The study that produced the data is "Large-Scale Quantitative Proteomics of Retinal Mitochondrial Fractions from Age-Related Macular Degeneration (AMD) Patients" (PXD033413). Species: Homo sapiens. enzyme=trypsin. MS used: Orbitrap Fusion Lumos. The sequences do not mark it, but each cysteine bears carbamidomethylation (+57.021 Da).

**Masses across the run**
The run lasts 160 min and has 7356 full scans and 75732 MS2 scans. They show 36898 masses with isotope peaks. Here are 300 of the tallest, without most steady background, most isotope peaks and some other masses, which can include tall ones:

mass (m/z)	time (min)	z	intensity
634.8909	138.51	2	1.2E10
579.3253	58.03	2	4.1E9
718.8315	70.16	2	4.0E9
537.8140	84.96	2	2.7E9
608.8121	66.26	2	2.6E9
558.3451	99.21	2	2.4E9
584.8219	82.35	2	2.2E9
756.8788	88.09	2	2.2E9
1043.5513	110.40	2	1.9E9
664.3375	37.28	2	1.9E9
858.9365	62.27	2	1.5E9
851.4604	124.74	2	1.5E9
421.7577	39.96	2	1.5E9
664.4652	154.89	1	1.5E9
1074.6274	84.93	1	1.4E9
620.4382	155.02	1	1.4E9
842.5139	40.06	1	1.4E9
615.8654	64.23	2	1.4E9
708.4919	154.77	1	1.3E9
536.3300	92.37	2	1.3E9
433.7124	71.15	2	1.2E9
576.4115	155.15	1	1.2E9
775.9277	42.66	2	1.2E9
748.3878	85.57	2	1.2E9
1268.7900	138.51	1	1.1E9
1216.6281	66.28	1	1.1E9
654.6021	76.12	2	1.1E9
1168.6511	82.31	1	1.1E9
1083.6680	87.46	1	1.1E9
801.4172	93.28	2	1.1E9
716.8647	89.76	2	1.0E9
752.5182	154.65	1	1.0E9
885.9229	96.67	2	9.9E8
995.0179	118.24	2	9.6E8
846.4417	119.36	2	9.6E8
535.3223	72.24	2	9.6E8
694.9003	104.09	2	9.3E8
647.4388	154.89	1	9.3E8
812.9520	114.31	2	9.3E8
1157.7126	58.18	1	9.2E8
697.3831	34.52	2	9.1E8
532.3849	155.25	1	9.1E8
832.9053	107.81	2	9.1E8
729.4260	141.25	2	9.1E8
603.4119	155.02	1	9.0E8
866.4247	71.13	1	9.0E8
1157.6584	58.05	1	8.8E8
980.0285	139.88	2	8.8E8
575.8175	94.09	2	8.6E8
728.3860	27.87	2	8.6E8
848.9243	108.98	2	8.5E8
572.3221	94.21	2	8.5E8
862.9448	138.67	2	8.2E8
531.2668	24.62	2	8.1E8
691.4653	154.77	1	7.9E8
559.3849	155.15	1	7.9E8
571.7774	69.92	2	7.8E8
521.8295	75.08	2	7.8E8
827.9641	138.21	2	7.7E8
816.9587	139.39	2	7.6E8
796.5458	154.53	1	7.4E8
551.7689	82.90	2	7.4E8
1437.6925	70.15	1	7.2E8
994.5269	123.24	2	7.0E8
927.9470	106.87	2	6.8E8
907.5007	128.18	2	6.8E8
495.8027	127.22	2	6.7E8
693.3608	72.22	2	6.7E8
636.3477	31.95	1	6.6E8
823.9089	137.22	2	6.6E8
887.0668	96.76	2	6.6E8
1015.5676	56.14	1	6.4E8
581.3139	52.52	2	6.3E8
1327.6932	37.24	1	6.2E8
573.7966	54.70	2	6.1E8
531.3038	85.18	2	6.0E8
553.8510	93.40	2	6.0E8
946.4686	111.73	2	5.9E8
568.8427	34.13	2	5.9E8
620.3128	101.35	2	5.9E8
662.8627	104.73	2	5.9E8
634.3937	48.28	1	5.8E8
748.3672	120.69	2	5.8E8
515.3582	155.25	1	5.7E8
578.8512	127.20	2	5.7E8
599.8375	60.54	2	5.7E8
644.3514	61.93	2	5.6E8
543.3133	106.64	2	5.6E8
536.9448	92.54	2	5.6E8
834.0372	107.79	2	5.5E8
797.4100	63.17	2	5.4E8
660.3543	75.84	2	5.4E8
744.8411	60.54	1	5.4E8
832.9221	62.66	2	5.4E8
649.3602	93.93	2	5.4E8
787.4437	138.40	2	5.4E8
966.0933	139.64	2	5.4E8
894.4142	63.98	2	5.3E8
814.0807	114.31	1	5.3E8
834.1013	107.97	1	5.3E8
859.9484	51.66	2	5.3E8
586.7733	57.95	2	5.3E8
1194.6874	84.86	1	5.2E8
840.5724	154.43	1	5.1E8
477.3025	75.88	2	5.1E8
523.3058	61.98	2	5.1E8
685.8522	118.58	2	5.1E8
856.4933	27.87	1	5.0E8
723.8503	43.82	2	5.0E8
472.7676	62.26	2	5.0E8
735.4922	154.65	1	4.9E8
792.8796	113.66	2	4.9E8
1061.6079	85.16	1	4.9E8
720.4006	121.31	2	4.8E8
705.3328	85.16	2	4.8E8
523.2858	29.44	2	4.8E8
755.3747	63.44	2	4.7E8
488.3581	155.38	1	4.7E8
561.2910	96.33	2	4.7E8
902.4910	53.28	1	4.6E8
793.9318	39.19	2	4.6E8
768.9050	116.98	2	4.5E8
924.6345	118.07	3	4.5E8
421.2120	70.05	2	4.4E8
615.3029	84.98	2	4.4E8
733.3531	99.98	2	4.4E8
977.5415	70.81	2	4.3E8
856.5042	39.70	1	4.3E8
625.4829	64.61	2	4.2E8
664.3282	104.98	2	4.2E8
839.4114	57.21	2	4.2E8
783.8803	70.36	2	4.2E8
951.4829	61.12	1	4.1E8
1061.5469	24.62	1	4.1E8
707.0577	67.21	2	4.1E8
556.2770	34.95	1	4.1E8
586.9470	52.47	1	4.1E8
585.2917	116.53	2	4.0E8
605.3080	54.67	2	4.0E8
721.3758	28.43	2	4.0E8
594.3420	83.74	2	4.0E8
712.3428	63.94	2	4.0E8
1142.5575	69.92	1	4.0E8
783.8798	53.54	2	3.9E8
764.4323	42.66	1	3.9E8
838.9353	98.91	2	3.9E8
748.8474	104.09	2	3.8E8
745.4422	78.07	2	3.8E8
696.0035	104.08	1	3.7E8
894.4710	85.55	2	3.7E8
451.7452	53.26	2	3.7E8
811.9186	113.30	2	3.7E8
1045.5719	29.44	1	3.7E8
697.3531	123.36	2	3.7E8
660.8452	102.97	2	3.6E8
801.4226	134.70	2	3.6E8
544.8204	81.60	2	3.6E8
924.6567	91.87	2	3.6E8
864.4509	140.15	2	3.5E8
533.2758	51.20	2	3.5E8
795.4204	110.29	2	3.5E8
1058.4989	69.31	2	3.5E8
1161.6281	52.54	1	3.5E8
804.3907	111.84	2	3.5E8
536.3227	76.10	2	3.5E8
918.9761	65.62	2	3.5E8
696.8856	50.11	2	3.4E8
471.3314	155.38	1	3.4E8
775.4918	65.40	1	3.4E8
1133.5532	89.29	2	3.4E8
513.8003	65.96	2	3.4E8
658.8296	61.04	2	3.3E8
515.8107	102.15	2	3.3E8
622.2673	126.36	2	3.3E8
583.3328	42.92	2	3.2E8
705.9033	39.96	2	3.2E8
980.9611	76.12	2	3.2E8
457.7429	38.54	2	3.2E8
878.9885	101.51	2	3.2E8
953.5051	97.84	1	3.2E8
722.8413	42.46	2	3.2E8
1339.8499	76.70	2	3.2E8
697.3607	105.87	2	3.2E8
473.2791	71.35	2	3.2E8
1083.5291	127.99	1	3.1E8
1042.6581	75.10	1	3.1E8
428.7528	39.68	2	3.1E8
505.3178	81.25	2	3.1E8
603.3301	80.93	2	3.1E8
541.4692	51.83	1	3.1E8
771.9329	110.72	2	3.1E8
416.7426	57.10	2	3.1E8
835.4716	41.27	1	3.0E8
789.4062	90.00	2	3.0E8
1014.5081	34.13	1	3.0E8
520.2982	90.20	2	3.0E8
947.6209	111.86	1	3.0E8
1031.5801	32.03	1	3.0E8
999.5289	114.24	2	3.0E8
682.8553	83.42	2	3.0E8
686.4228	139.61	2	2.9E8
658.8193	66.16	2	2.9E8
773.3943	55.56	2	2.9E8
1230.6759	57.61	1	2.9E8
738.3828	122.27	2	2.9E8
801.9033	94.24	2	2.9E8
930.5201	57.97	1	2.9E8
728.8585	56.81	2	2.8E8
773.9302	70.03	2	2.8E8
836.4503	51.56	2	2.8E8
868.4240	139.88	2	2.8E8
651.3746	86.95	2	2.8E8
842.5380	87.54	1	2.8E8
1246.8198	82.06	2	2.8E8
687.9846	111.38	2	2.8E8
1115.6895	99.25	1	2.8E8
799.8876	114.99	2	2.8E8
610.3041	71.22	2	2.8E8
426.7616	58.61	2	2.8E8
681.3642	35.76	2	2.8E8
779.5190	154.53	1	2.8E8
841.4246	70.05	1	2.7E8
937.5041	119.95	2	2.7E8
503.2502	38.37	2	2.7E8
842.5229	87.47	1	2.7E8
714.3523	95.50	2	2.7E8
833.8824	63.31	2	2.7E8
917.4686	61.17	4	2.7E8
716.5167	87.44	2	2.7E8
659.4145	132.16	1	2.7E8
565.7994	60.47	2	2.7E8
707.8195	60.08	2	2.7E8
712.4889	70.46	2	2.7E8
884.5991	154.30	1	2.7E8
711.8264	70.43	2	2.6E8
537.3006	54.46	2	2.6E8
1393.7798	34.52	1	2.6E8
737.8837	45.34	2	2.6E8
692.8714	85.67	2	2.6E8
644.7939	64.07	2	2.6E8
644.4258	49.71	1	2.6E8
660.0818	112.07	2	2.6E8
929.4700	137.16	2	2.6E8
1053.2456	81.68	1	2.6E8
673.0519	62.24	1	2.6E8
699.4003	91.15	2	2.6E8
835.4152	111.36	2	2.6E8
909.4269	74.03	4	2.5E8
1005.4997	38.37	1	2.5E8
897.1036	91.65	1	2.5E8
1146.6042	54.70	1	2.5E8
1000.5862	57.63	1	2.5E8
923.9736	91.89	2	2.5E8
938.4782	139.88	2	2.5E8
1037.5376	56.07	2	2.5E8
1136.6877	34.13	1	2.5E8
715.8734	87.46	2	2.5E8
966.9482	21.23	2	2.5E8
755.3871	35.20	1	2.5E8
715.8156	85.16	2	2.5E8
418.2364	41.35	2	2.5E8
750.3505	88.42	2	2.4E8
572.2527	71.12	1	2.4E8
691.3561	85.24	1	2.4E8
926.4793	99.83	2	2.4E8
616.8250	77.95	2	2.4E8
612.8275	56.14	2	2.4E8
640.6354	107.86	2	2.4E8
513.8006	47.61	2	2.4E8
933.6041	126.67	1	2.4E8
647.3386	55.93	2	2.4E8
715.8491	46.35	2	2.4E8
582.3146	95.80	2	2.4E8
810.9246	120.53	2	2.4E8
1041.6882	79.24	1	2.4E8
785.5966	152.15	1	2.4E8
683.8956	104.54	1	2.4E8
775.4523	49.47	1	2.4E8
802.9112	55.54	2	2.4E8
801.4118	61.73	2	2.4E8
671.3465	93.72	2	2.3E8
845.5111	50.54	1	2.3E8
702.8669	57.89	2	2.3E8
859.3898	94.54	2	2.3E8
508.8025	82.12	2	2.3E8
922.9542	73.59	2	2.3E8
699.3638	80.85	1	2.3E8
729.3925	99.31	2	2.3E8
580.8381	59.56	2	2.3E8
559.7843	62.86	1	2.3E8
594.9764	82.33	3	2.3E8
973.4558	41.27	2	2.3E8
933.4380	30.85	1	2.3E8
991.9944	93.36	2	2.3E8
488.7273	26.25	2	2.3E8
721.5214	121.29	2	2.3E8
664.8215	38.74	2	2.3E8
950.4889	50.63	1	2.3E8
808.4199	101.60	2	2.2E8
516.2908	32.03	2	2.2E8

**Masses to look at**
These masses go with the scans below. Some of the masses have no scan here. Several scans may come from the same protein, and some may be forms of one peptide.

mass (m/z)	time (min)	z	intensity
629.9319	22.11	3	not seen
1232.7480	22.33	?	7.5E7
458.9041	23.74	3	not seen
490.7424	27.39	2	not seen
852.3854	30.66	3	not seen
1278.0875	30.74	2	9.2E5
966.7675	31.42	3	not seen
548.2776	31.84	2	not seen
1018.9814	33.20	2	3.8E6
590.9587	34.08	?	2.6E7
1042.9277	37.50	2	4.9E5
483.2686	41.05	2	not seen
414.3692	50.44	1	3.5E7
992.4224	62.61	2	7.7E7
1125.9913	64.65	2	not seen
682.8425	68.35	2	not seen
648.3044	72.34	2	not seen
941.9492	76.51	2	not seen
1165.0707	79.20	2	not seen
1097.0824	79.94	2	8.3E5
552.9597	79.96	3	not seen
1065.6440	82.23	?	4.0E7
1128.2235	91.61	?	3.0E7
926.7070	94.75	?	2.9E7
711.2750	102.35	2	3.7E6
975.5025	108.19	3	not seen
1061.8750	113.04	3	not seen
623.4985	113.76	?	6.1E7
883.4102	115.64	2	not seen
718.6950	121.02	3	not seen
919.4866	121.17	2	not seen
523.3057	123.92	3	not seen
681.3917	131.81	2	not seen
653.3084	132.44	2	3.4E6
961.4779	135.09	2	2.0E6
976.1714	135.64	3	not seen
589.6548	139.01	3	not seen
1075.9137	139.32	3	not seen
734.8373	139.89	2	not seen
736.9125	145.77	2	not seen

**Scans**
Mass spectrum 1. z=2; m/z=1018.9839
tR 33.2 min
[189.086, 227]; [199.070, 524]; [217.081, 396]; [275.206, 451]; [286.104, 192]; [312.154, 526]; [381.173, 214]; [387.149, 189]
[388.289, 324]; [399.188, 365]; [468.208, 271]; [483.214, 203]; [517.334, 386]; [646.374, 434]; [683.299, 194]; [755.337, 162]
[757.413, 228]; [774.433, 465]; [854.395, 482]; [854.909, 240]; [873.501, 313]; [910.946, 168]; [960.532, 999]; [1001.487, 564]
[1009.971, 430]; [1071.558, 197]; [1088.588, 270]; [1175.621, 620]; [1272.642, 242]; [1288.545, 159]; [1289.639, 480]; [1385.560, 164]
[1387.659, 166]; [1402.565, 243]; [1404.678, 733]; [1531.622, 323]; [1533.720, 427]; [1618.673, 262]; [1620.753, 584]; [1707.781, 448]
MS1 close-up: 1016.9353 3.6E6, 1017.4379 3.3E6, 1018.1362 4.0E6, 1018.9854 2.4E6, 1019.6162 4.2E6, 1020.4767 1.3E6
Top hit: ESLSSEDNSQSVQEELKK
Conf.: 99%
Interpreted peaks:
a2: 189.086
b2-H2O: 199.070
b2: 217.081
y2: 275.206
b3-H2O: 312.154
internal QEE: 387.149
y3: 388.289
b4-H2O: 399.188
y4: 517.334
y5: 646.374
y6-NH3: 757.413
y6: 774.433
y15^2+: 854.395
y7: 873.501
y16^2+: 910.946
y8: 960.532
parent-H2O^2+: 1009.971
y9-NH3: 1071.558
y9: 1088.588
y10: 1175.621
y11-NH3: 1272.642
y12-NH3: 1387.659
y12: 1404.678
y13: 1533.720
y14: 1620.753
y15: 1707.781

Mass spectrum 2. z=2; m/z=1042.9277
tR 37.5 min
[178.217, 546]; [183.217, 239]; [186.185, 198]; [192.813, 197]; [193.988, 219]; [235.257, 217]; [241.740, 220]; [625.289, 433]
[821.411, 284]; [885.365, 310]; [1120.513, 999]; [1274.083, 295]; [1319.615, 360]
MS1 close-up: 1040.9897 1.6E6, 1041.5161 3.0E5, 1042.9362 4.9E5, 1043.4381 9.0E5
Top hit: GSGSGGSGSDSEPDSPVFEDSK
Conf.: 60%
Runners-up: anything else, 40%
Interpreted peaks:
y5: 625.289
y7: 821.411
y10: 1120.513

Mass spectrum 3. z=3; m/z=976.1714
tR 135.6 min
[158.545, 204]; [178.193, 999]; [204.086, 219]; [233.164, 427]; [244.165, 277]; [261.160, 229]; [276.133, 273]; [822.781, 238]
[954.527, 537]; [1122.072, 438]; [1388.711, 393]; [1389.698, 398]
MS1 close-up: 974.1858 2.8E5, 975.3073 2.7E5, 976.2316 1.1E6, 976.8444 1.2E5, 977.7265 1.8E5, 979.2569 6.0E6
Top hit: FLFAGFPGTFSLQDKESVPSASPTGIPK via the M+1 peak
Conf.: 60%
Runners-up: anything else, 40%
Interpreted peaks:
a2: 233.164
y2: 244.165
b2: 261.160
internal FAG: 276.133
y10: 954.527
y22^2+: 1122.072
y27^2+: 1389.698

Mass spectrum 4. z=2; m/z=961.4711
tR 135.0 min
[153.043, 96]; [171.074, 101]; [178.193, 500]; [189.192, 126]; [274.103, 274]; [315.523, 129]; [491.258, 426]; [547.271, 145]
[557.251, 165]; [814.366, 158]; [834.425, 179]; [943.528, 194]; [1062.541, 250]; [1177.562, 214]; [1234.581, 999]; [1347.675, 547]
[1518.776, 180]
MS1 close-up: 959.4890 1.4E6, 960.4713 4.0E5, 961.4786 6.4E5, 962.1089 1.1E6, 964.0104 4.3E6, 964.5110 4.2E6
Top hit: STSEGLLGDLDTEISWAK
Conf.: 90%
Interpreted peaks:
b2-H2O: 171.074
internal SEG: 274.103
y4: 491.258
b6-H2O: 557.251
y7: 834.425
y9: 1062.541
y10: 1177.562
y11: 1234.581
y12: 1347.675

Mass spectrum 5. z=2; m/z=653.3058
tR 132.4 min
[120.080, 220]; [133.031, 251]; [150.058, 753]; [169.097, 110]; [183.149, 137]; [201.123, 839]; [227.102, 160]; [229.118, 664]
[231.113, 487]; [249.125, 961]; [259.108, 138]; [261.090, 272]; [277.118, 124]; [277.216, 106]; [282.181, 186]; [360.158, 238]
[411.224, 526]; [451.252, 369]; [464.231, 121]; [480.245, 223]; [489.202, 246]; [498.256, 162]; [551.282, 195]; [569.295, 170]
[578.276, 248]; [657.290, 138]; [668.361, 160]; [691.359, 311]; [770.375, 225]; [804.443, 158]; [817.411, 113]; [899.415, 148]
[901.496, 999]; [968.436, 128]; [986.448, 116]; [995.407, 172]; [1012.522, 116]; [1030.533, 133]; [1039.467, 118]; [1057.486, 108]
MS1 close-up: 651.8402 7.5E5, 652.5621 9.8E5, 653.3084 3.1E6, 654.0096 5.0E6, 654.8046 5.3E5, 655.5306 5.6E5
Top hit: DLMEPALESAVM
Conf.: 99%
Interpreted peaks:
y1: 150.058
internal PA: 169.097
a2: 201.123
internal EP: 227.102
b2: 229.118
y2: 249.125
internal ME: 261.090
internal PAL: 282.181
b3: 360.158
internal EPAL: 411.224
b4: 489.202
internal PALES: 498.256
internal PALESA: 569.295
b6: 657.290
b7: 770.375
y8: 817.411
b8: 899.415
b9-H2O: 968.436
b9: 986.448
b10-H2O: 1039.467
b10: 1057.486

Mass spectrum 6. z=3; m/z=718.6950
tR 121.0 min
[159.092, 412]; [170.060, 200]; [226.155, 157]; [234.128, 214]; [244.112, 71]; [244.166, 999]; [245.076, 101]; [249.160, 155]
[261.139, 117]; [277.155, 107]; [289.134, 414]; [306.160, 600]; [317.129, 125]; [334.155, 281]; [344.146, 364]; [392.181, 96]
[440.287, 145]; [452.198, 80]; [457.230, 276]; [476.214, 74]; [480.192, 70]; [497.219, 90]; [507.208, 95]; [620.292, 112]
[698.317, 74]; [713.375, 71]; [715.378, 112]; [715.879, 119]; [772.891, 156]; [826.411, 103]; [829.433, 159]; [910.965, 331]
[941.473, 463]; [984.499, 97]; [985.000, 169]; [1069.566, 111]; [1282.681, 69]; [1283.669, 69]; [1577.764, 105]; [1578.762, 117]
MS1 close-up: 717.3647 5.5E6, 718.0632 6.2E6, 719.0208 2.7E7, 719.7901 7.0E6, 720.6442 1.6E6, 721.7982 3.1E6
Top hit: WFYIDFGGVKPMGSEPVPK
Conf.: 99%
Interpreted peaks:
W immonium: 159.092
y2-H2O: 226.155
y2: 244.166
internal YI-CO: 249.160
internal YI: 277.155
a2: 306.160
b2: 334.155
internal YID: 392.181
y4: 440.287
b3: 497.219
y7: 713.375
y14^2+: 715.378
y14^2+ 13C: 715.879
y15^2+: 772.891
y8-H2O: 826.411
y16^2+: 829.433
y17^2+: 910.965
y9: 941.473
y18^2+: 984.499
y18^2+ 13C: 985.000
y10: 1069.566
y13: 1282.681

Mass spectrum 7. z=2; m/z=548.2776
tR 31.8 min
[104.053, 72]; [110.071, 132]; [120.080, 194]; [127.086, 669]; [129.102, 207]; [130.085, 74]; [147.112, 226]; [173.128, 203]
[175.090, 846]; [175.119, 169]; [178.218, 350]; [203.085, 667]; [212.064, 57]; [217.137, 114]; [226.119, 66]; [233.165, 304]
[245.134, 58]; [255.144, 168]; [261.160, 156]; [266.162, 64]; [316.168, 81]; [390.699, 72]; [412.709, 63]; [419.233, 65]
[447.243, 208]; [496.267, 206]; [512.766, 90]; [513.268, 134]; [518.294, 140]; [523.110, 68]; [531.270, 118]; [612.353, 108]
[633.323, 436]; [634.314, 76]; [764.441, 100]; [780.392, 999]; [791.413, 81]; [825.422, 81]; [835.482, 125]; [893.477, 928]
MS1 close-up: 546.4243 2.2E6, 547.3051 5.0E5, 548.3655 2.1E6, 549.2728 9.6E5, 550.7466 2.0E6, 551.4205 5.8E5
Top hit: AMLFDENKK
Conf.: 99%
Interpreted peaks:
M immonium: 104.053
F immonium: 120.080
y1-H2O: 129.102
y1-NH3: 130.085
y1: 147.112
a2: 175.090
b2: 203.085
internal ML-CO: 217.137
internal LF-CO: 233.165
internal ML: 245.134
internal LF: 261.160
b3: 316.168
y6^2+: 390.699
y7^2+: 447.243
y8^2+: 512.766
y4: 518.294
y5: 633.323
y6: 780.392
y7: 893.477

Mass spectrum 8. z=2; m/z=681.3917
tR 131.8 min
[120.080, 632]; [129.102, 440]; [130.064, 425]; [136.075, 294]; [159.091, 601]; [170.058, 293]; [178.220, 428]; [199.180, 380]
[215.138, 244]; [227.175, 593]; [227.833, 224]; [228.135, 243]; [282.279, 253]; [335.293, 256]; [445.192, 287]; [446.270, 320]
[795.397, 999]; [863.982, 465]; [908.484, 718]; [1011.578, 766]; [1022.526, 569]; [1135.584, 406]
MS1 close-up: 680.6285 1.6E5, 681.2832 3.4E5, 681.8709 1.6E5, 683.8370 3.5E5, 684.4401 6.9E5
Top hit: LLLNLSFDTGLR
Conf.: 90%
Interpreted peaks:
F immonium: 120.080
a2: 199.180
b2: 227.175
internal LN: 228.135
y4: 446.270
y7: 795.397
y8: 908.484
y9: 1022.526

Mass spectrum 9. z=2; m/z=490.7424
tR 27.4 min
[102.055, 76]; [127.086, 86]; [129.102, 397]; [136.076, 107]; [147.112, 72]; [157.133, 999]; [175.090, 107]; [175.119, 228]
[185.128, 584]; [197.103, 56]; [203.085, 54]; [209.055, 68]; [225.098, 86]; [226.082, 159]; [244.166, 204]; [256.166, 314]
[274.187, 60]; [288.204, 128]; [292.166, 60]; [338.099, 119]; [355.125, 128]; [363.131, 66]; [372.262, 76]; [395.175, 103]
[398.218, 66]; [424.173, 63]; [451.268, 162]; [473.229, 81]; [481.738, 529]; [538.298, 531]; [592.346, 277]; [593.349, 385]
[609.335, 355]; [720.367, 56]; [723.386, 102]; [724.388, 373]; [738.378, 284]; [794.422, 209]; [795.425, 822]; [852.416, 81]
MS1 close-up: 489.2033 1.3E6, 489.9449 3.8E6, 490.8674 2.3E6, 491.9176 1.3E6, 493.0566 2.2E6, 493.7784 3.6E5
Top hit: QNEASYLR
Conf.: 99%
Interpreted peaks:
E immonium: 102.055
Y immonium: 136.076
y1: 175.119
b2-H2O: 225.098
b2-NH3: 226.082
y2: 288.204
b3-NH3: 355.125
y3: 451.268
parent-H2O^2+: 481.738
y4: 538.298
y5: 609.335
y6-H2O: 720.367
y6: 738.378
y7: 852.416
Looks chimeric with: ALAMGYKPK (2+), giving y1 147.112, b2 185.128, y2 244.166, b3 256.166, y3 372.262, y5 592.346, y6 723.386, y7 794.422

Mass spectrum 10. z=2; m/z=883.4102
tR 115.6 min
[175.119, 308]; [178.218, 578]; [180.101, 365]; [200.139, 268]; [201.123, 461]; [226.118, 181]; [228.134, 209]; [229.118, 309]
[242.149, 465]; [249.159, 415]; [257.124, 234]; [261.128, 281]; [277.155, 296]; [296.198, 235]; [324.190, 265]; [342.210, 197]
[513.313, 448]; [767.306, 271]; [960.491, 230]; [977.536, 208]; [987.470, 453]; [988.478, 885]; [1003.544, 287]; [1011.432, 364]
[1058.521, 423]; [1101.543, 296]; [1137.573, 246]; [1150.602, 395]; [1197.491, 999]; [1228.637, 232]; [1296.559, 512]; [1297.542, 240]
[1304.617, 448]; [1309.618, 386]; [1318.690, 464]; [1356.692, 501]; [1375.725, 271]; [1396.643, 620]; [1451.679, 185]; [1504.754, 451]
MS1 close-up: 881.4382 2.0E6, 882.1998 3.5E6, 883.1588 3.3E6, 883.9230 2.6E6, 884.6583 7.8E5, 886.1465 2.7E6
Top hit: EVLQVGEMIDNMEMK
Conf.: 90%
Interpreted peaks:
a2: 201.123
b2: 229.118
y2-NH3: 261.128
b3-H2O: 324.190
y6: 767.306
y8: 1011.432
y10: 1197.491
y11: 1296.559

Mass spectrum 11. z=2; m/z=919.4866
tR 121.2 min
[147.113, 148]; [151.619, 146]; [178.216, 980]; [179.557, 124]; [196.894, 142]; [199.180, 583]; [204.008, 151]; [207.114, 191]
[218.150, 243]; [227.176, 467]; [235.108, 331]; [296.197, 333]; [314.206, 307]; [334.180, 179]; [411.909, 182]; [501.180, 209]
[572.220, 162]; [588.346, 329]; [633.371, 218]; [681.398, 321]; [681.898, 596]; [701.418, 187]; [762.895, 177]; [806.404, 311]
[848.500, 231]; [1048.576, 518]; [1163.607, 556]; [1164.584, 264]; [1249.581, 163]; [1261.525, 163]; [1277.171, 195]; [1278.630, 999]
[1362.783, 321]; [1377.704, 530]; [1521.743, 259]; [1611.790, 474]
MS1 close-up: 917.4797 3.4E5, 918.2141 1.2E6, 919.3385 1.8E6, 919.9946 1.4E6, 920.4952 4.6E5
Top hit: LLSFVDDEAFIRDVAK
Conf.: 99%
Interpreted peaks:
y1: 147.113
a2: 199.180
internal SF-CO: 207.114
y2: 218.150
b2: 227.176
internal SF: 235.108
b3-H2O: 296.197
b3: 314.206
y5: 588.346
y13^2+: 762.895
y14^2+: 806.404
y7: 848.500
y9: 1048.576
y10: 1163.607
y11: 1278.630
y12: 1377.704
b13: 1521.743
y14: 1611.790

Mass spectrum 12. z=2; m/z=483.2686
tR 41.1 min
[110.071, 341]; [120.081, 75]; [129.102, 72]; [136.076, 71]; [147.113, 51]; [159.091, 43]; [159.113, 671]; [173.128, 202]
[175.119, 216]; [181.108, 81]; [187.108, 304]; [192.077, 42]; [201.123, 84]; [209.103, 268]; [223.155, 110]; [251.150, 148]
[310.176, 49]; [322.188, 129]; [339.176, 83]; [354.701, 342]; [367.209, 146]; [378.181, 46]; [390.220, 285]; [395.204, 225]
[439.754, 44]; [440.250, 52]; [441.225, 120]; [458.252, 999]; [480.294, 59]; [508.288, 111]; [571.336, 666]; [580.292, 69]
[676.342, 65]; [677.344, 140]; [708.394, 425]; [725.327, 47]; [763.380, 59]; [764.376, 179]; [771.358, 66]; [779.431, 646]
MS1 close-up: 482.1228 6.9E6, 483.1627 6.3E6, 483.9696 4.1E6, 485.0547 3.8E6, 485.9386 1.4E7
Top hit: SVAHLPWR
Conf.: 99%
Interpreted peaks:
H immonium: 110.071
W immonium: 159.091
a2: 159.113
y1: 175.119
internal AH-CO: 181.108
b2: 187.108
internal AH: 209.103
internal HL-CO: 223.155
internal HL: 251.150
internal AHL: 322.188
y5^2+: 354.701
a4: 367.209
y6^2+: 390.220
b4: 395.204
y7^2+: 439.754
y3-NH3: 441.225
y3: 458.252
a5: 480.294
b5: 508.288
y4: 571.336
y5: 708.394
y6: 779.431

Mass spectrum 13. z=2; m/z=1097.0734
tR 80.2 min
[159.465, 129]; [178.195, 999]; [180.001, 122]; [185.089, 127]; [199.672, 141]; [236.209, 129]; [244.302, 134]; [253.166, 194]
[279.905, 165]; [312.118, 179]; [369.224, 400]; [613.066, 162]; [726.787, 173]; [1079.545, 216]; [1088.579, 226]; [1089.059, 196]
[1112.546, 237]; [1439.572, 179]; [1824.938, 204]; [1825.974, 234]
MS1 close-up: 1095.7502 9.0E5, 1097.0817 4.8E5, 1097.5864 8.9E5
Top hit: IRPLNSEGTLNLLNCEPPR
Conf.: 60%
Runners-up: anything else, 40%
Interpreted peaks:
b2-NH3: 253.166
y3: 369.224
parent-NH3^2+: 1088.579
y9: 1112.546
b16: 1824.938

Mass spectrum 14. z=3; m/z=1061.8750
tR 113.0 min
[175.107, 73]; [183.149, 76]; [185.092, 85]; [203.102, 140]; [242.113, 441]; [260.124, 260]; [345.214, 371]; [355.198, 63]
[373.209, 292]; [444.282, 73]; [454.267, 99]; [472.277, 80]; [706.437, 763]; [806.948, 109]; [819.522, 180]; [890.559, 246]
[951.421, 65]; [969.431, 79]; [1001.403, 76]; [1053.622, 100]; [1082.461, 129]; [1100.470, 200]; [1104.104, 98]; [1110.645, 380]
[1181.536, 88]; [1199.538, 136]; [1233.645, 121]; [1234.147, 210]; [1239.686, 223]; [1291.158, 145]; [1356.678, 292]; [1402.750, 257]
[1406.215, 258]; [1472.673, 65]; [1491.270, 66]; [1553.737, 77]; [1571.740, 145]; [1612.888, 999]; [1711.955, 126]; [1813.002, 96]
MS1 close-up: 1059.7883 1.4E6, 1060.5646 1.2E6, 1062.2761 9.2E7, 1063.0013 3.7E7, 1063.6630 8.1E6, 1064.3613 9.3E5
Top hit: TTGIVMDSGDGVTHTVPIYEGYALPHAILR
Conf.: 99%
Interpreted peaks:
a2: 175.107
b2-H2O: 185.092
b2: 203.102
b3-H2O: 242.113
b3: 260.124
a4: 345.214
b4-H2O: 355.198
b4: 373.209
a5: 444.282
b5-H2O: 454.267
b5: 472.277
y6: 706.437
y14^2+: 806.948
y7: 819.522
y8: 890.559
y9: 1053.622
y20^2+: 1104.104
y10: 1110.645
y23^2+: 1233.645
y23^2+ 13C: 1234.147
y11: 1239.686
y24^2+: 1291.158
y12: 1402.750
y26^2+: 1406.215
b15: 1472.673
y28^2+: 1491.270
b16-H2O: 1553.737
b16: 1571.740
y14: 1612.888
y15: 1711.955
y16: 1813.002

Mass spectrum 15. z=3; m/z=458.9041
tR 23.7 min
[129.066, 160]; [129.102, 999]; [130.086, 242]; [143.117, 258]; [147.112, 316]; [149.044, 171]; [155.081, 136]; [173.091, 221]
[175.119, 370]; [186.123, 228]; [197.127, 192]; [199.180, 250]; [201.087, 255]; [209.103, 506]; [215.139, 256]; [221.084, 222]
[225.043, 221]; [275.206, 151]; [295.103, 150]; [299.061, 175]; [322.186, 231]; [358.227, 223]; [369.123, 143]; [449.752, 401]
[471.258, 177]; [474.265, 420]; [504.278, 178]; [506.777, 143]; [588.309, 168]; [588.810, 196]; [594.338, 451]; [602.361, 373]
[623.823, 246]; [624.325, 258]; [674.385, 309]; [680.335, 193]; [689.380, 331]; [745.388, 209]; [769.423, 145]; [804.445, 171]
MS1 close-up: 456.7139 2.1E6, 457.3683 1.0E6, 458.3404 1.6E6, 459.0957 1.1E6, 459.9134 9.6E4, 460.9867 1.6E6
Top hit: GAAYAHAEESIKK
Conf.: 99%
Interpreted peaks:
b2: 129.066
y1-H2O: 129.102
y1-NH3: 130.086
y1: 147.112
y2: 275.206
y8^2+: 471.258
y9^2+: 506.777
y10^2+: 588.309
y10^2+ 13C: 588.810
y11^2+: 623.823
y11^2+ 13C: 624.325
y7: 804.445

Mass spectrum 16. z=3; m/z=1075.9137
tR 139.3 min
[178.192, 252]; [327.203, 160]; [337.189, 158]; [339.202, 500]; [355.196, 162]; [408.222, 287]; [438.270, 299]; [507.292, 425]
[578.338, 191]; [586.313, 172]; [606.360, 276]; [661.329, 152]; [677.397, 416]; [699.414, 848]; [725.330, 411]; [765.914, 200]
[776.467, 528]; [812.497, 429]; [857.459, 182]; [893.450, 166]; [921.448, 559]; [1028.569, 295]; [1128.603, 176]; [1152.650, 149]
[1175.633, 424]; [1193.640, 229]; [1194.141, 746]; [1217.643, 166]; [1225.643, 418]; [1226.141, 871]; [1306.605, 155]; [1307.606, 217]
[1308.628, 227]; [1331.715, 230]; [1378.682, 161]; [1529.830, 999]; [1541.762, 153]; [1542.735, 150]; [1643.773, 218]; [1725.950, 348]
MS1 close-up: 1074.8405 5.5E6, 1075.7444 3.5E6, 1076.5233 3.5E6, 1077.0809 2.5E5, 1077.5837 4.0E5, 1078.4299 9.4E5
Top hit: VAPAPAAVVPPTGPGM[Oxidation]APVPTGVFTDIPISNIR
Conf.: 90%
Interpreted peaks:
internal APAP: 337.189
b4: 339.202
internal VPTG: 355.196
internal PAPAA: 408.222
internal PAAVV: 438.270
b6: 507.292
b8: 677.397
y6: 699.414
b9: 776.467
y7: 812.497
y9: 1028.569
y10: 1175.633
y24-CH4SO^2+: 1193.640
y24^2+: 1225.643
y24^2+ 13C: 1226.141
y12: 1331.715
y14: 1529.830
y16: 1725.950

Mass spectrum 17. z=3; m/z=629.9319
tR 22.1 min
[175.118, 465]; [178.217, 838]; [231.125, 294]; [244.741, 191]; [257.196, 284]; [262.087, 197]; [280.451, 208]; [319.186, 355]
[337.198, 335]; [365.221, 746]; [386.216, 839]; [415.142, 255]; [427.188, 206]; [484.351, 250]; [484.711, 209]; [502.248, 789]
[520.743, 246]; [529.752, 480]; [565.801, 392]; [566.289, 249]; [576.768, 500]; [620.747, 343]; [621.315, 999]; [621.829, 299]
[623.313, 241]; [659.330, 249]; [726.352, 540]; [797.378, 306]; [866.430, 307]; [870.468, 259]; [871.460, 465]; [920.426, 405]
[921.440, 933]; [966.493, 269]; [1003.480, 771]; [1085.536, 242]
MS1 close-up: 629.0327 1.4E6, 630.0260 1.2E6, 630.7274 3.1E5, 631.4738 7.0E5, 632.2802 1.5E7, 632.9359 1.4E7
Top hit: ETSDSSEPEEAPHTTDR
Conf.: 90%
Interpreted peaks:
y1: 175.118
b4-H2O: 415.142
y10^2+: 576.768
y6: 726.352
y7: 797.378

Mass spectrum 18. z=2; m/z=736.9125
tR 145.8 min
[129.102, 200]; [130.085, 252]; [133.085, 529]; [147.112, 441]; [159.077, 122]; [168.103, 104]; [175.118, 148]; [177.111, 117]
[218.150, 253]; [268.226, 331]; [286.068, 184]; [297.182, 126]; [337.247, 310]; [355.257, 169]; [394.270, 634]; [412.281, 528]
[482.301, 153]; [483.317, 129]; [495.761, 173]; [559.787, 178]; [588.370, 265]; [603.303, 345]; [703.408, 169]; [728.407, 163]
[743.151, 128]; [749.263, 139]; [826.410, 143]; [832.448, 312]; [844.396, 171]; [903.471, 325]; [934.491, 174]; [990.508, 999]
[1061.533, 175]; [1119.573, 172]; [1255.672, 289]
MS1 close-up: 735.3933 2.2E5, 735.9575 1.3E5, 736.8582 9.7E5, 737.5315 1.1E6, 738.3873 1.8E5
Top hit: [Myristoyl]-GSGASAEDKELAK
Conf.: 90%
Interpreted peaks:
y1-H2O: 129.102
y1-NH3: 130.085
y1: 147.112
internal AS: 159.077
y2: 218.150
b1: 268.226
b2-H2O: 337.247
b2: 355.257
b3-H2O: 394.270
b3: 412.281
b4: 483.317
y9^2+: 495.761
y11^2+: 559.787
y5: 588.370
y12^2+: 603.303
parent-NH3^2+: 728.407
y7: 832.448
y8: 903.471
y9: 990.508
y10: 1061.533
b11: 1255.672

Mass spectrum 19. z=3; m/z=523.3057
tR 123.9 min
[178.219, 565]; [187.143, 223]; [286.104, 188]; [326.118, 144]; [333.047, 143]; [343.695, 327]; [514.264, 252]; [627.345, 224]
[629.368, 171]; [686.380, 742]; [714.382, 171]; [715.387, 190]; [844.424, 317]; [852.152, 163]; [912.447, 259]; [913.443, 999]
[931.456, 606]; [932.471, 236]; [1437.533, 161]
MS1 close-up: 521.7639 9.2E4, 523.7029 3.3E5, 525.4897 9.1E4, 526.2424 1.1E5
Top hit: unassigned

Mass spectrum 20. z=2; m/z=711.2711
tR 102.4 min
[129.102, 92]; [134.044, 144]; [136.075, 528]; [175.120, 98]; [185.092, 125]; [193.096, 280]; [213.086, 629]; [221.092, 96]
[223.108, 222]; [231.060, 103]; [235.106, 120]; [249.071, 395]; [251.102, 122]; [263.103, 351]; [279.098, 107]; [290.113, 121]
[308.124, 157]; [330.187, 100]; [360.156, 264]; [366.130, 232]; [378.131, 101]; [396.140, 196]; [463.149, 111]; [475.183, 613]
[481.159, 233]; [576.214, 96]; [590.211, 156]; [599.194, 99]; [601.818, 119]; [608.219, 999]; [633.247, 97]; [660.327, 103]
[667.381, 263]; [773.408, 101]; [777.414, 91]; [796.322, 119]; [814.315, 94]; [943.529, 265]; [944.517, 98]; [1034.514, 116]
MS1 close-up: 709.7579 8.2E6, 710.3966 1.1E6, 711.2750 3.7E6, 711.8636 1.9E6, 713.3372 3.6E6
Top hit: GYSYDDIPDFDD
Conf.: 99%
Interpreted peaks:
y1: 134.044
Y immonium: 136.075
internal PD-CO: 185.092
a2: 193.096
internal PD: 213.086
b2: 221.092
internal YS-CO: 223.108
y2-H2O: 231.060
internal DF-CO: 235.106
y2: 249.071
internal YS: 251.102
internal DF: 263.103
internal YD: 279.098
b3-H2O: 290.113
b3: 308.124
internal PDF: 360.156
internal SYD: 366.130
y3-H2O: 378.131
y3: 396.140
internal PDFD: 475.183
internal SYDD: 481.159
y5-H2O: 590.211
y5: 608.219
b7-H2O: 796.322

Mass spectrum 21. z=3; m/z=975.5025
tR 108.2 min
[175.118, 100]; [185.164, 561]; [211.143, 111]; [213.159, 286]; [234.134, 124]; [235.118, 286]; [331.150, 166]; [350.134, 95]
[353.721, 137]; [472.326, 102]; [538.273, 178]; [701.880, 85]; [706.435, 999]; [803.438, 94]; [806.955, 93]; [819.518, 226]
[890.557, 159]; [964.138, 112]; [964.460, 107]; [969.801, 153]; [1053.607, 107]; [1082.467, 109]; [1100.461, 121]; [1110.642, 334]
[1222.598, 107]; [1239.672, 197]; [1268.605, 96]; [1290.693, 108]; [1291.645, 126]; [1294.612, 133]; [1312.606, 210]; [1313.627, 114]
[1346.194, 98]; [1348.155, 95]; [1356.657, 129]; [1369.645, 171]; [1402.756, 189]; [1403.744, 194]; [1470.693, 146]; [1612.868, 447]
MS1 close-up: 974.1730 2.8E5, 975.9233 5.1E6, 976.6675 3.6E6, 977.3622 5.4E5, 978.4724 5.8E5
Relative to scan 14, the neutral mass is about 259.12 Da lighter. The peaks in common include scan 14's y7, y8, y9, y10, y11, y12, y14 and y14^2+. Shifted by that mass: that scan's b5 to 213.159 (b2 here), b16 to 1312.606 (b13 here).
Top hit: IVMDSGDGVTHTVPIYEGYALPHAILR
Conf.: 90%
Interpreted peaks:
y1: 175.118
a2: 185.164
internal PI: 211.143
b2: 213.159
internal PH: 235.118
internal YEG: 350.134
y6^2+: 353.721
y4: 472.326
y12^2+: 701.880
y6: 706.435
y14^2+: 806.955
y7: 819.518
y8: 890.557
y9: 1053.607
y10: 1110.642
y11: 1239.672
b13-H2O: 1294.612
b13: 1312.606
y25-NH3^2+: 1348.155
y25^2+: 1356.657
y12: 1402.756
y14: 1612.868

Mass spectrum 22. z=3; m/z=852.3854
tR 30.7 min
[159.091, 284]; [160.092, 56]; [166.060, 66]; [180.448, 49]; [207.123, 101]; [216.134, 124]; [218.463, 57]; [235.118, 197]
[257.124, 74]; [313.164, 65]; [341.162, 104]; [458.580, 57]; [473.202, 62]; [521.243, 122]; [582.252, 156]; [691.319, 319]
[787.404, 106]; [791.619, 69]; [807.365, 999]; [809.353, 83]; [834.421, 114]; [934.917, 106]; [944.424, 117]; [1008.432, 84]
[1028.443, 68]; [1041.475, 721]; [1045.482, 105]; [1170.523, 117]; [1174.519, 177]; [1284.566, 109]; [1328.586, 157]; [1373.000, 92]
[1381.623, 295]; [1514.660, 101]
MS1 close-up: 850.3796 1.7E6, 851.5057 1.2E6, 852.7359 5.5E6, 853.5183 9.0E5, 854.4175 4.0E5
Top hit: SKSEQQVEEEPGWPHPQSCSTK
Conf.: 90%
Interpreted peaks:
W immonium: 159.091
internal PH-CO: 207.123
b2: 216.134
internal PH: 235.118
internal QQ: 257.124
internal PGW: 341.162
internal SEQQ: 473.202
y9^2+: 521.243
y5: 582.252
y12^2+: 691.319
b7: 787.404
y7: 807.365
y8: 944.424
b9-NH3: 1028.443
y9: 1041.475
b9: 1045.482
y20^2+: 1170.523
b10: 1174.519
y11: 1284.566
b12: 1328.586
y12: 1381.623
b13: 1514.660

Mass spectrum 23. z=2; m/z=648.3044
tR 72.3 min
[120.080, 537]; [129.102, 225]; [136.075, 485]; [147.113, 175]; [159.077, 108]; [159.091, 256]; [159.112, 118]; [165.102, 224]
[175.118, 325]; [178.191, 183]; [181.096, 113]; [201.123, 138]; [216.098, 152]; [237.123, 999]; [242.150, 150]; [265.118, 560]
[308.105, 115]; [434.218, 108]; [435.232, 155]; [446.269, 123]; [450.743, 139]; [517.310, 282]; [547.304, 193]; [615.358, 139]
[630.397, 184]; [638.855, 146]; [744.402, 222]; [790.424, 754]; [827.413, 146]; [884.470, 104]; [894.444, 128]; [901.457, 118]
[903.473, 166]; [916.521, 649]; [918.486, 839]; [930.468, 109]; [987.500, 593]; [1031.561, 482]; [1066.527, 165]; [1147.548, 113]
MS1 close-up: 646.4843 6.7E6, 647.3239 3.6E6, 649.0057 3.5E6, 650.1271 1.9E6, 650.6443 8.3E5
Top hit: NDYDQLLCVR
Conf.: 90%
Runners-up: FCGWEQALGAR via the M+1 peak, 5%
Interpreted peaks (top candidate):
Y immonium: 136.075
y1: 175.118
y3: 434.218
y4: 547.304
y7: 903.473
y8: 1066.527

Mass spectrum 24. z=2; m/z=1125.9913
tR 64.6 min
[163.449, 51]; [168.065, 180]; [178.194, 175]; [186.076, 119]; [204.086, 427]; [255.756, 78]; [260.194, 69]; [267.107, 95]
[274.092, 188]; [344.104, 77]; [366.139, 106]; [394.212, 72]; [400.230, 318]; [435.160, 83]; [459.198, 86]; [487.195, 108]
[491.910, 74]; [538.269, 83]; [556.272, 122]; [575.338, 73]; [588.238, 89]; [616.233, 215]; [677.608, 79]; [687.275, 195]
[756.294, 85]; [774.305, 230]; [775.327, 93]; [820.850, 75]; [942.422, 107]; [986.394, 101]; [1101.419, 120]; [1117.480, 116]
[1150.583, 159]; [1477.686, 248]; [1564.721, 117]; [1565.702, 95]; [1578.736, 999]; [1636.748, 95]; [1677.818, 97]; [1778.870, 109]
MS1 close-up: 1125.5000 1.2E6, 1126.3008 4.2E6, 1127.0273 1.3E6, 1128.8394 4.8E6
Top hit: YGEHEASPDN[Deamidated]GQNEFSDIIK
Conf.: 90%
Interpreted peaks:
y2: 260.194
a4: 459.198
b4: 487.195
y5: 575.338
b5: 616.233
b6: 687.275
b7-H2O: 756.294
b7: 774.305
y17-H2O^2+: 942.422
b9: 986.394
b10: 1101.419
parent-NH3^2+: 1117.480
y10: 1150.583
y13: 1477.686
y14: 1564.721

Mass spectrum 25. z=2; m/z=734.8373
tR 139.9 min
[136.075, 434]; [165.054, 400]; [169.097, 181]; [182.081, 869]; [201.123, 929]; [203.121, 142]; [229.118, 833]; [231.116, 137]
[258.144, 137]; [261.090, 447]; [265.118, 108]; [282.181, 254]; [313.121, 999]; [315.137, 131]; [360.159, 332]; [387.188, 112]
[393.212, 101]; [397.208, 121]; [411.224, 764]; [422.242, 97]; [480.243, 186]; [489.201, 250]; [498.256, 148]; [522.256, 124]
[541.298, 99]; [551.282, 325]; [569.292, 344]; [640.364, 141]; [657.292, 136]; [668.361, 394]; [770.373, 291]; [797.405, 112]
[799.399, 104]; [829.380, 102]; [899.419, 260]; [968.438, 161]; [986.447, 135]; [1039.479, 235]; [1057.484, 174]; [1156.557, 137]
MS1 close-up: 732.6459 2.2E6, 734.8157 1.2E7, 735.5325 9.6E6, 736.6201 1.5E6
Compared with scan 5, the neutral mass is about 163.06 Da heavier. Shared peaks include that scan's b2, b3, b4, b6, b7, b8, b9 and b10. Shifted by that mass: scan 5's y1 to 313.121 (y2 here).
Top hit: DLMEPALESAVMY
Conf.: 99%
Interpreted peaks:
Y immonium: 136.075
internal PA: 169.097
y1: 182.081
a2: 201.123
internal VM-CO: 203.121
b2: 229.118
internal VM: 231.116
internal SAV: 258.144
internal ME: 261.090
internal PAL: 282.181
y2: 313.121
b3: 360.159
internal ESAV: 387.188
internal EPAL: 411.224
b4: 489.201
internal PALES: 498.256
internal PALESA: 569.292
b6: 657.292
b7: 770.373
b8: 899.419
b9-H2O: 968.438
b9: 986.447
b10-H2O: 1039.479
b10: 1057.484
b11: 1156.557

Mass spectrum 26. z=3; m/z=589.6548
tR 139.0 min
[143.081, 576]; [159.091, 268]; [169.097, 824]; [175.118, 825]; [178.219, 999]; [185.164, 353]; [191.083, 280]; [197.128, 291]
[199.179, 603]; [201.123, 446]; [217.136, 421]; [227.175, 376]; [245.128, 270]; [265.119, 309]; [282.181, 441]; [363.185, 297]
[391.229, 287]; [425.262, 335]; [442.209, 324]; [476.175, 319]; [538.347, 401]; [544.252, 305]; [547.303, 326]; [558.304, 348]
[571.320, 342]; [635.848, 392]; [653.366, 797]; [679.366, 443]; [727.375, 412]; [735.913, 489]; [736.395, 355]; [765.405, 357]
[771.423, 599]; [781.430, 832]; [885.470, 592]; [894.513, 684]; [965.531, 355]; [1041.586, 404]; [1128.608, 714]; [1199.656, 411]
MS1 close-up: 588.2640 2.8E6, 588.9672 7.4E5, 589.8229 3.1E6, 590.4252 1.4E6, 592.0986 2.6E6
Top hit: GAPAISAASFLQDLIHR
Conf.: 99%
Interpreted peaks:
y1: 175.118
internal PAI: 282.181
y3: 425.262
y4: 538.347
y11^2+: 635.848
y5: 653.366
y12^2+: 679.366
y13^2+: 735.913
y14^2+: 771.423
y6: 781.430
y7: 894.513
y8: 1041.586
y9: 1128.608
y10: 1199.656

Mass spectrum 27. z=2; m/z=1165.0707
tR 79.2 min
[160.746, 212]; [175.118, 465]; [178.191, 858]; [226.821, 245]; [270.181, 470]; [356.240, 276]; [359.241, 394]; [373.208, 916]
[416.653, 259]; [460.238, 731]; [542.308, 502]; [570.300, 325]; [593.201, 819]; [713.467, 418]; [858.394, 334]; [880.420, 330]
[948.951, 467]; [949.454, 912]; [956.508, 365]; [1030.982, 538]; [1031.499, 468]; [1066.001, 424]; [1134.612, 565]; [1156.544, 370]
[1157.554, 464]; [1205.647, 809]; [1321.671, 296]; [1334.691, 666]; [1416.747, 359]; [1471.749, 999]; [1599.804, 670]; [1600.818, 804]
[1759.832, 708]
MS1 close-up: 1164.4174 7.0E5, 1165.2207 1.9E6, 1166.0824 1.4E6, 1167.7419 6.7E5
Top hit: VVAYHCQHEAYEEALAVLAR
Conf.: 99%
Interpreted peaks:
y1: 175.118
b3: 270.181
y3: 359.241
a5: 542.308
b5: 570.300
y7: 713.467
b7: 858.394
y15^2+: 880.420
y16^2+: 948.951
y16^2+ 13C: 949.454
y18^2+: 1066.001
y10: 1134.612
parent-NH3^2+: 1156.544
y11: 1205.647
y12: 1334.691
y13: 1471.749
y14: 1599.804
y14 13C: 1600.818
y15: 1759.832

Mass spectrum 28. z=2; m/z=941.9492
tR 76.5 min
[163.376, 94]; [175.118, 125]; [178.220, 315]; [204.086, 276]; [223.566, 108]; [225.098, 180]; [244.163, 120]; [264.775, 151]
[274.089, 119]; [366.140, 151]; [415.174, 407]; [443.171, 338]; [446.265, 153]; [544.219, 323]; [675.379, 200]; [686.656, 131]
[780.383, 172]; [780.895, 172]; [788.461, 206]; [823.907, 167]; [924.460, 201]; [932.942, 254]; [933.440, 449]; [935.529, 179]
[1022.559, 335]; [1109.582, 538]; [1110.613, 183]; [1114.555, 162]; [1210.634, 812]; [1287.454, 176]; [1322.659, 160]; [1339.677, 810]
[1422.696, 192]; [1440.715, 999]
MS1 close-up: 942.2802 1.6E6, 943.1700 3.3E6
Top hit: MSSHTETSSFLQTLTGR
Conf.: 99%
Interpreted peaks:
y1: 175.118
internal SH: 225.098
a4: 415.174
b4: 443.171
y4: 446.265
b5: 544.219
y6: 675.379
y14-H2O^2+: 780.383
y14-NH3^2+: 780.895
y7: 788.461
y15-H2O^2+: 823.907
parent-H2O^2+: 932.942
parent-NH3^2+: 933.440
y8: 935.529
y9: 1022.559
y10: 1109.582
y11: 1210.634
y12-NH3: 1322.659
y12: 1339.677
y13-H2O: 1422.696
y13: 1440.715

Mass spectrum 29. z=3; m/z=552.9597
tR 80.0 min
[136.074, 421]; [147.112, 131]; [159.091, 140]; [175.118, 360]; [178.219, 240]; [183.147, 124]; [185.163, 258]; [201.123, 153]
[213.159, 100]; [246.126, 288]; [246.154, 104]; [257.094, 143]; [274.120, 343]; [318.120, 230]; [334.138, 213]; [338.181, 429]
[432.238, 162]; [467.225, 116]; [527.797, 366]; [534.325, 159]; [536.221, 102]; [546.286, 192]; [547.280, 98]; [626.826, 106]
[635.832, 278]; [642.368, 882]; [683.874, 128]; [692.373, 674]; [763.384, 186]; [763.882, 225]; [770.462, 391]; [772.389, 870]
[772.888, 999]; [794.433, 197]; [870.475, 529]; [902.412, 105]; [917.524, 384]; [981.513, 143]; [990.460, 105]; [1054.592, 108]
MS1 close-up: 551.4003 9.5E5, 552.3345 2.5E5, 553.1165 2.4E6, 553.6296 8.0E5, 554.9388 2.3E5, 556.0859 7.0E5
Top hit: ICLTDHFKPLWAR
Conf.: 99%
Interpreted peaks:
W immonium: 159.091
y1: 175.118
a2: 246.126
y2: 246.154
b2: 274.120
y8^2+: 527.797
parent-NH3^3+: 547.280
y10-H2O^2+: 626.826
y10^2+: 635.832
y5: 642.368
y11^2+: 692.373
y12-H2O^2+: 763.384
y12-NH3^2+: 763.882
y6: 770.462
y12^2+: 772.389
y12^2+ 13C: 772.888
y7: 917.524
y8: 1054.592

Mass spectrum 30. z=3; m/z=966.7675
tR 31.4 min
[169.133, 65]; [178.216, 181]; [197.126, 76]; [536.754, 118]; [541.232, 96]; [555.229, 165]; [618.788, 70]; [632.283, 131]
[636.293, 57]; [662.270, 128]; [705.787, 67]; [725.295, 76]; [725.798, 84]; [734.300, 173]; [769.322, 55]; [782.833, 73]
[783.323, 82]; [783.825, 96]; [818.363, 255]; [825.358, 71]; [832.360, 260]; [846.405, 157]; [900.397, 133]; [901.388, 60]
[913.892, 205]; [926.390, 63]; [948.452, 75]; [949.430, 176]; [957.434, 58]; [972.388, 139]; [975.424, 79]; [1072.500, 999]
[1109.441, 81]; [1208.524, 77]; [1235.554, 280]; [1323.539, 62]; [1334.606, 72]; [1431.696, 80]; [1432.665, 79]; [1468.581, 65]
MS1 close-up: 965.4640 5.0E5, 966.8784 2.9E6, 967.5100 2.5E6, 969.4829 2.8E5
Top hit: YGEGGHYHAHVDSGPVYPETICSHTK
Conf.: 90%
Interpreted peaks:
internal PV-CO: 169.133
internal PV: 197.126
y9^2+: 536.754
b10^2+: 555.229
y5: 632.283
b12^2+: 662.270
b13^2+: 705.787
b14-H2O^2+: 725.295
b14-H2O^2+ 13C: 725.798
b14^2+: 734.300
b15^2+: 782.833
b16^2+: 832.360
y7: 846.405
b17^2+: 913.892
y8-H2O: 957.434
b9: 972.388
y9: 1072.500
b10: 1109.441
b11: 1208.524
y10: 1235.554
b12: 1323.539
y11: 1334.606
y12: 1431.696

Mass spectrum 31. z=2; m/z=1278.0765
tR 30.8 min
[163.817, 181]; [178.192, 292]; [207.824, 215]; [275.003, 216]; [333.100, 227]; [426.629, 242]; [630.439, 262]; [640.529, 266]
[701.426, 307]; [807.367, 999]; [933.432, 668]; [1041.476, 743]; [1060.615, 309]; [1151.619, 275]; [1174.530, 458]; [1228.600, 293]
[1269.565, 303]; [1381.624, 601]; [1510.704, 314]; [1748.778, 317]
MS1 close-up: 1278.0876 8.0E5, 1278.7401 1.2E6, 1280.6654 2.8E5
Same neutral mass as scan 22, in a different charge state and at about the same time. The peaks in common include scan 22's b10, y7, y9 and y12.
Top hit: SKSEQQVEEEPGWPHPQSCSTK
Conf.: 60%
Runners-up: anything else, 40%
Interpreted peaks:
y7: 807.367
y9: 1041.476
b10: 1174.530
parent-NH3^2+: 1269.565
y12: 1381.624
y13: 1510.704
b15: 1748.778

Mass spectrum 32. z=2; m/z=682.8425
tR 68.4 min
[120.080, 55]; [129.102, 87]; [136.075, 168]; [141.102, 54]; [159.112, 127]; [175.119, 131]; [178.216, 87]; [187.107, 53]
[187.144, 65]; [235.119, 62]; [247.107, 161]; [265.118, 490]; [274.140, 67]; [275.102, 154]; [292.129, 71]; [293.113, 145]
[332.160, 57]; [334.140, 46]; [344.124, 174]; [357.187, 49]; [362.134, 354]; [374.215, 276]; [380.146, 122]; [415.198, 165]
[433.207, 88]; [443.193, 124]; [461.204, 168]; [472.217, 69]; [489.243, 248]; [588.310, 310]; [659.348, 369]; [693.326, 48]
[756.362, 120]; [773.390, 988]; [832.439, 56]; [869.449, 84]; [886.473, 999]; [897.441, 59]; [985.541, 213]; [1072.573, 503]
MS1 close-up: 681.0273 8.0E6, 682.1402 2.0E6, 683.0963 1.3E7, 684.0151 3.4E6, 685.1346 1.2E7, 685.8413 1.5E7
Top hit: EYSVLNAVDQAR
Conf.: 99%
Interpreted peaks:
Y immonium: 136.075
internal SV-CO: 159.112
y1: 175.119
internal SV: 187.107
a2: 265.118
b2-H2O: 275.102
b2: 293.113
y3-NH3: 357.187
b3-H2O: 362.134
y3: 374.215
b3: 380.146
b4-H2O: 461.204
y4-NH3: 472.217
y4: 489.243
y5: 588.310
y6: 659.348
y7-NH3: 756.362
y7: 773.390
y8-NH3: 869.449
y8: 886.473
y9: 985.541
y10: 1072.573

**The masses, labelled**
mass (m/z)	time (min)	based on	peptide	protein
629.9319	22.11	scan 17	ETSDSSEPEEAPHTTDR	MYRIP
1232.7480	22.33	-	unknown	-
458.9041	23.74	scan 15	GAAYAHAEESIKK	HACL1
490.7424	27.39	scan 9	QNEASYLR	MYRIP
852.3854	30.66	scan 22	SKSEQQVEEEPGWPHPQSCSTK	MYRIP
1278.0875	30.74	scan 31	SKSEQQVEEEPGWPHPQSCSTK (uncertain)	MYRIP, if the peptide is right
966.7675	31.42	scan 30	YGEGGHYHAHVDSGPVYPETICSHTK	P4HTM
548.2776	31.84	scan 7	AMLFDENKK	CDC42BPB
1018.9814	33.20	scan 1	ESLSSEDNSQSVQEELKK	MYRIP
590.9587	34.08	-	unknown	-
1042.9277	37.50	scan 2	GSGSGGSGSDSEPDSPVFEDSK (uncertain)	SREBF1, if the peptide is right
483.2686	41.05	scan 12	SVAHLPWR	CLPTM1
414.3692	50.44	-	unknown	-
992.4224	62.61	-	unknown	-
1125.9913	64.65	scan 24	YGEHEASPDN[Deamidated]GQNEFSDIIK	UTRN
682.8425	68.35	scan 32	EYSVLNAVDQAR	UTRN
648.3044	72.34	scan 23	NDYDQLLCVR	VPS13D
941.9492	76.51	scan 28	MSSHTETSSFLQTLTGR	DOCK7
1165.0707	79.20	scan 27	VVAYHCQHEAYEEALAVLAR	VPS18
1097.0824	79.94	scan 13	IRPLNSEGTLNLLNCEPPR (uncertain)	CDC42BPB, if the peptide is right
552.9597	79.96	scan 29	ICLTDHFKPLWAR	UFC1
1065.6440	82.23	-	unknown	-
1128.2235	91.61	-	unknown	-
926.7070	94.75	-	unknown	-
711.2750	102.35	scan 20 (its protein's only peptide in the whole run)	GYSYDDIPDFDD	TMEM230 (rests on one peptide)
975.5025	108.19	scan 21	IVMDSGDGVTHTVPIYEGYALPHAILR	ACTG1 (or a close relative)
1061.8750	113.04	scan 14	TTGIVMDSGDGVTHTVPIYEGYALPHAILR	ACTG1 (or a close relative)
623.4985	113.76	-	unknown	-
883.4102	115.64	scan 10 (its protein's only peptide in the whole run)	EVLQVGEMIDNMEMK	RGS9BP (rests on one peptide)
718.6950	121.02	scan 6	WFYIDFGGVKPMGSEPVPK	SLC25A13
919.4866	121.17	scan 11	LLSFVDDEAFIRDVAK	PYGM
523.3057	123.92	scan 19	unknown	-
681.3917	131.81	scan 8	LLLNLSFDTGLR	KIFAP3
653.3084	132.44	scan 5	DLMEPALESAVM	MYRIP
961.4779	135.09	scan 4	STSEGLLGDLDTEISWAK	UTRN
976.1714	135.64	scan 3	FLFAGFPGTFSLQDKESVPSASPTGIPK via the M+1 peak (uncertain)	VPS13D, if the peptide is right
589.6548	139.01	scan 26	GAPAISAASFLQDLIHR	SLC39A14
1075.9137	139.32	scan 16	VAPAPAAVVPPTGPGM[Oxidation]APVPTGVFTDIPISNIR	DLAT
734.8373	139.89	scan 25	DLMEPALESAVMY	MYRIP
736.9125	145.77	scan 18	[Myristoyl]-GSGASAEDKELAK	GNAT2

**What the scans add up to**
- Scans 1, 5, 9, 17, 22 and 25: 6 peptides of Rab effector MyRIP (MYRIP, Q8NFW9). These scans cover residues 219-226, 250-271, 506-522, 618-635 and 847-859 of its 859 residues. Scan 31 may belong here too.
- Scans 4, 24 and 32: 3 peptides of Utrophin (UTRN, P46939). These scans cover residues 4-23, 1571-1588 and 2613-2624 of its 3433 residues.
- Scans 14 and 21: 2 peptides of Actin, cytoplasmic 2 (ACTG1, P63261). These scans cover residues 148-177 of its 375 residues. Each could also come from a close relative.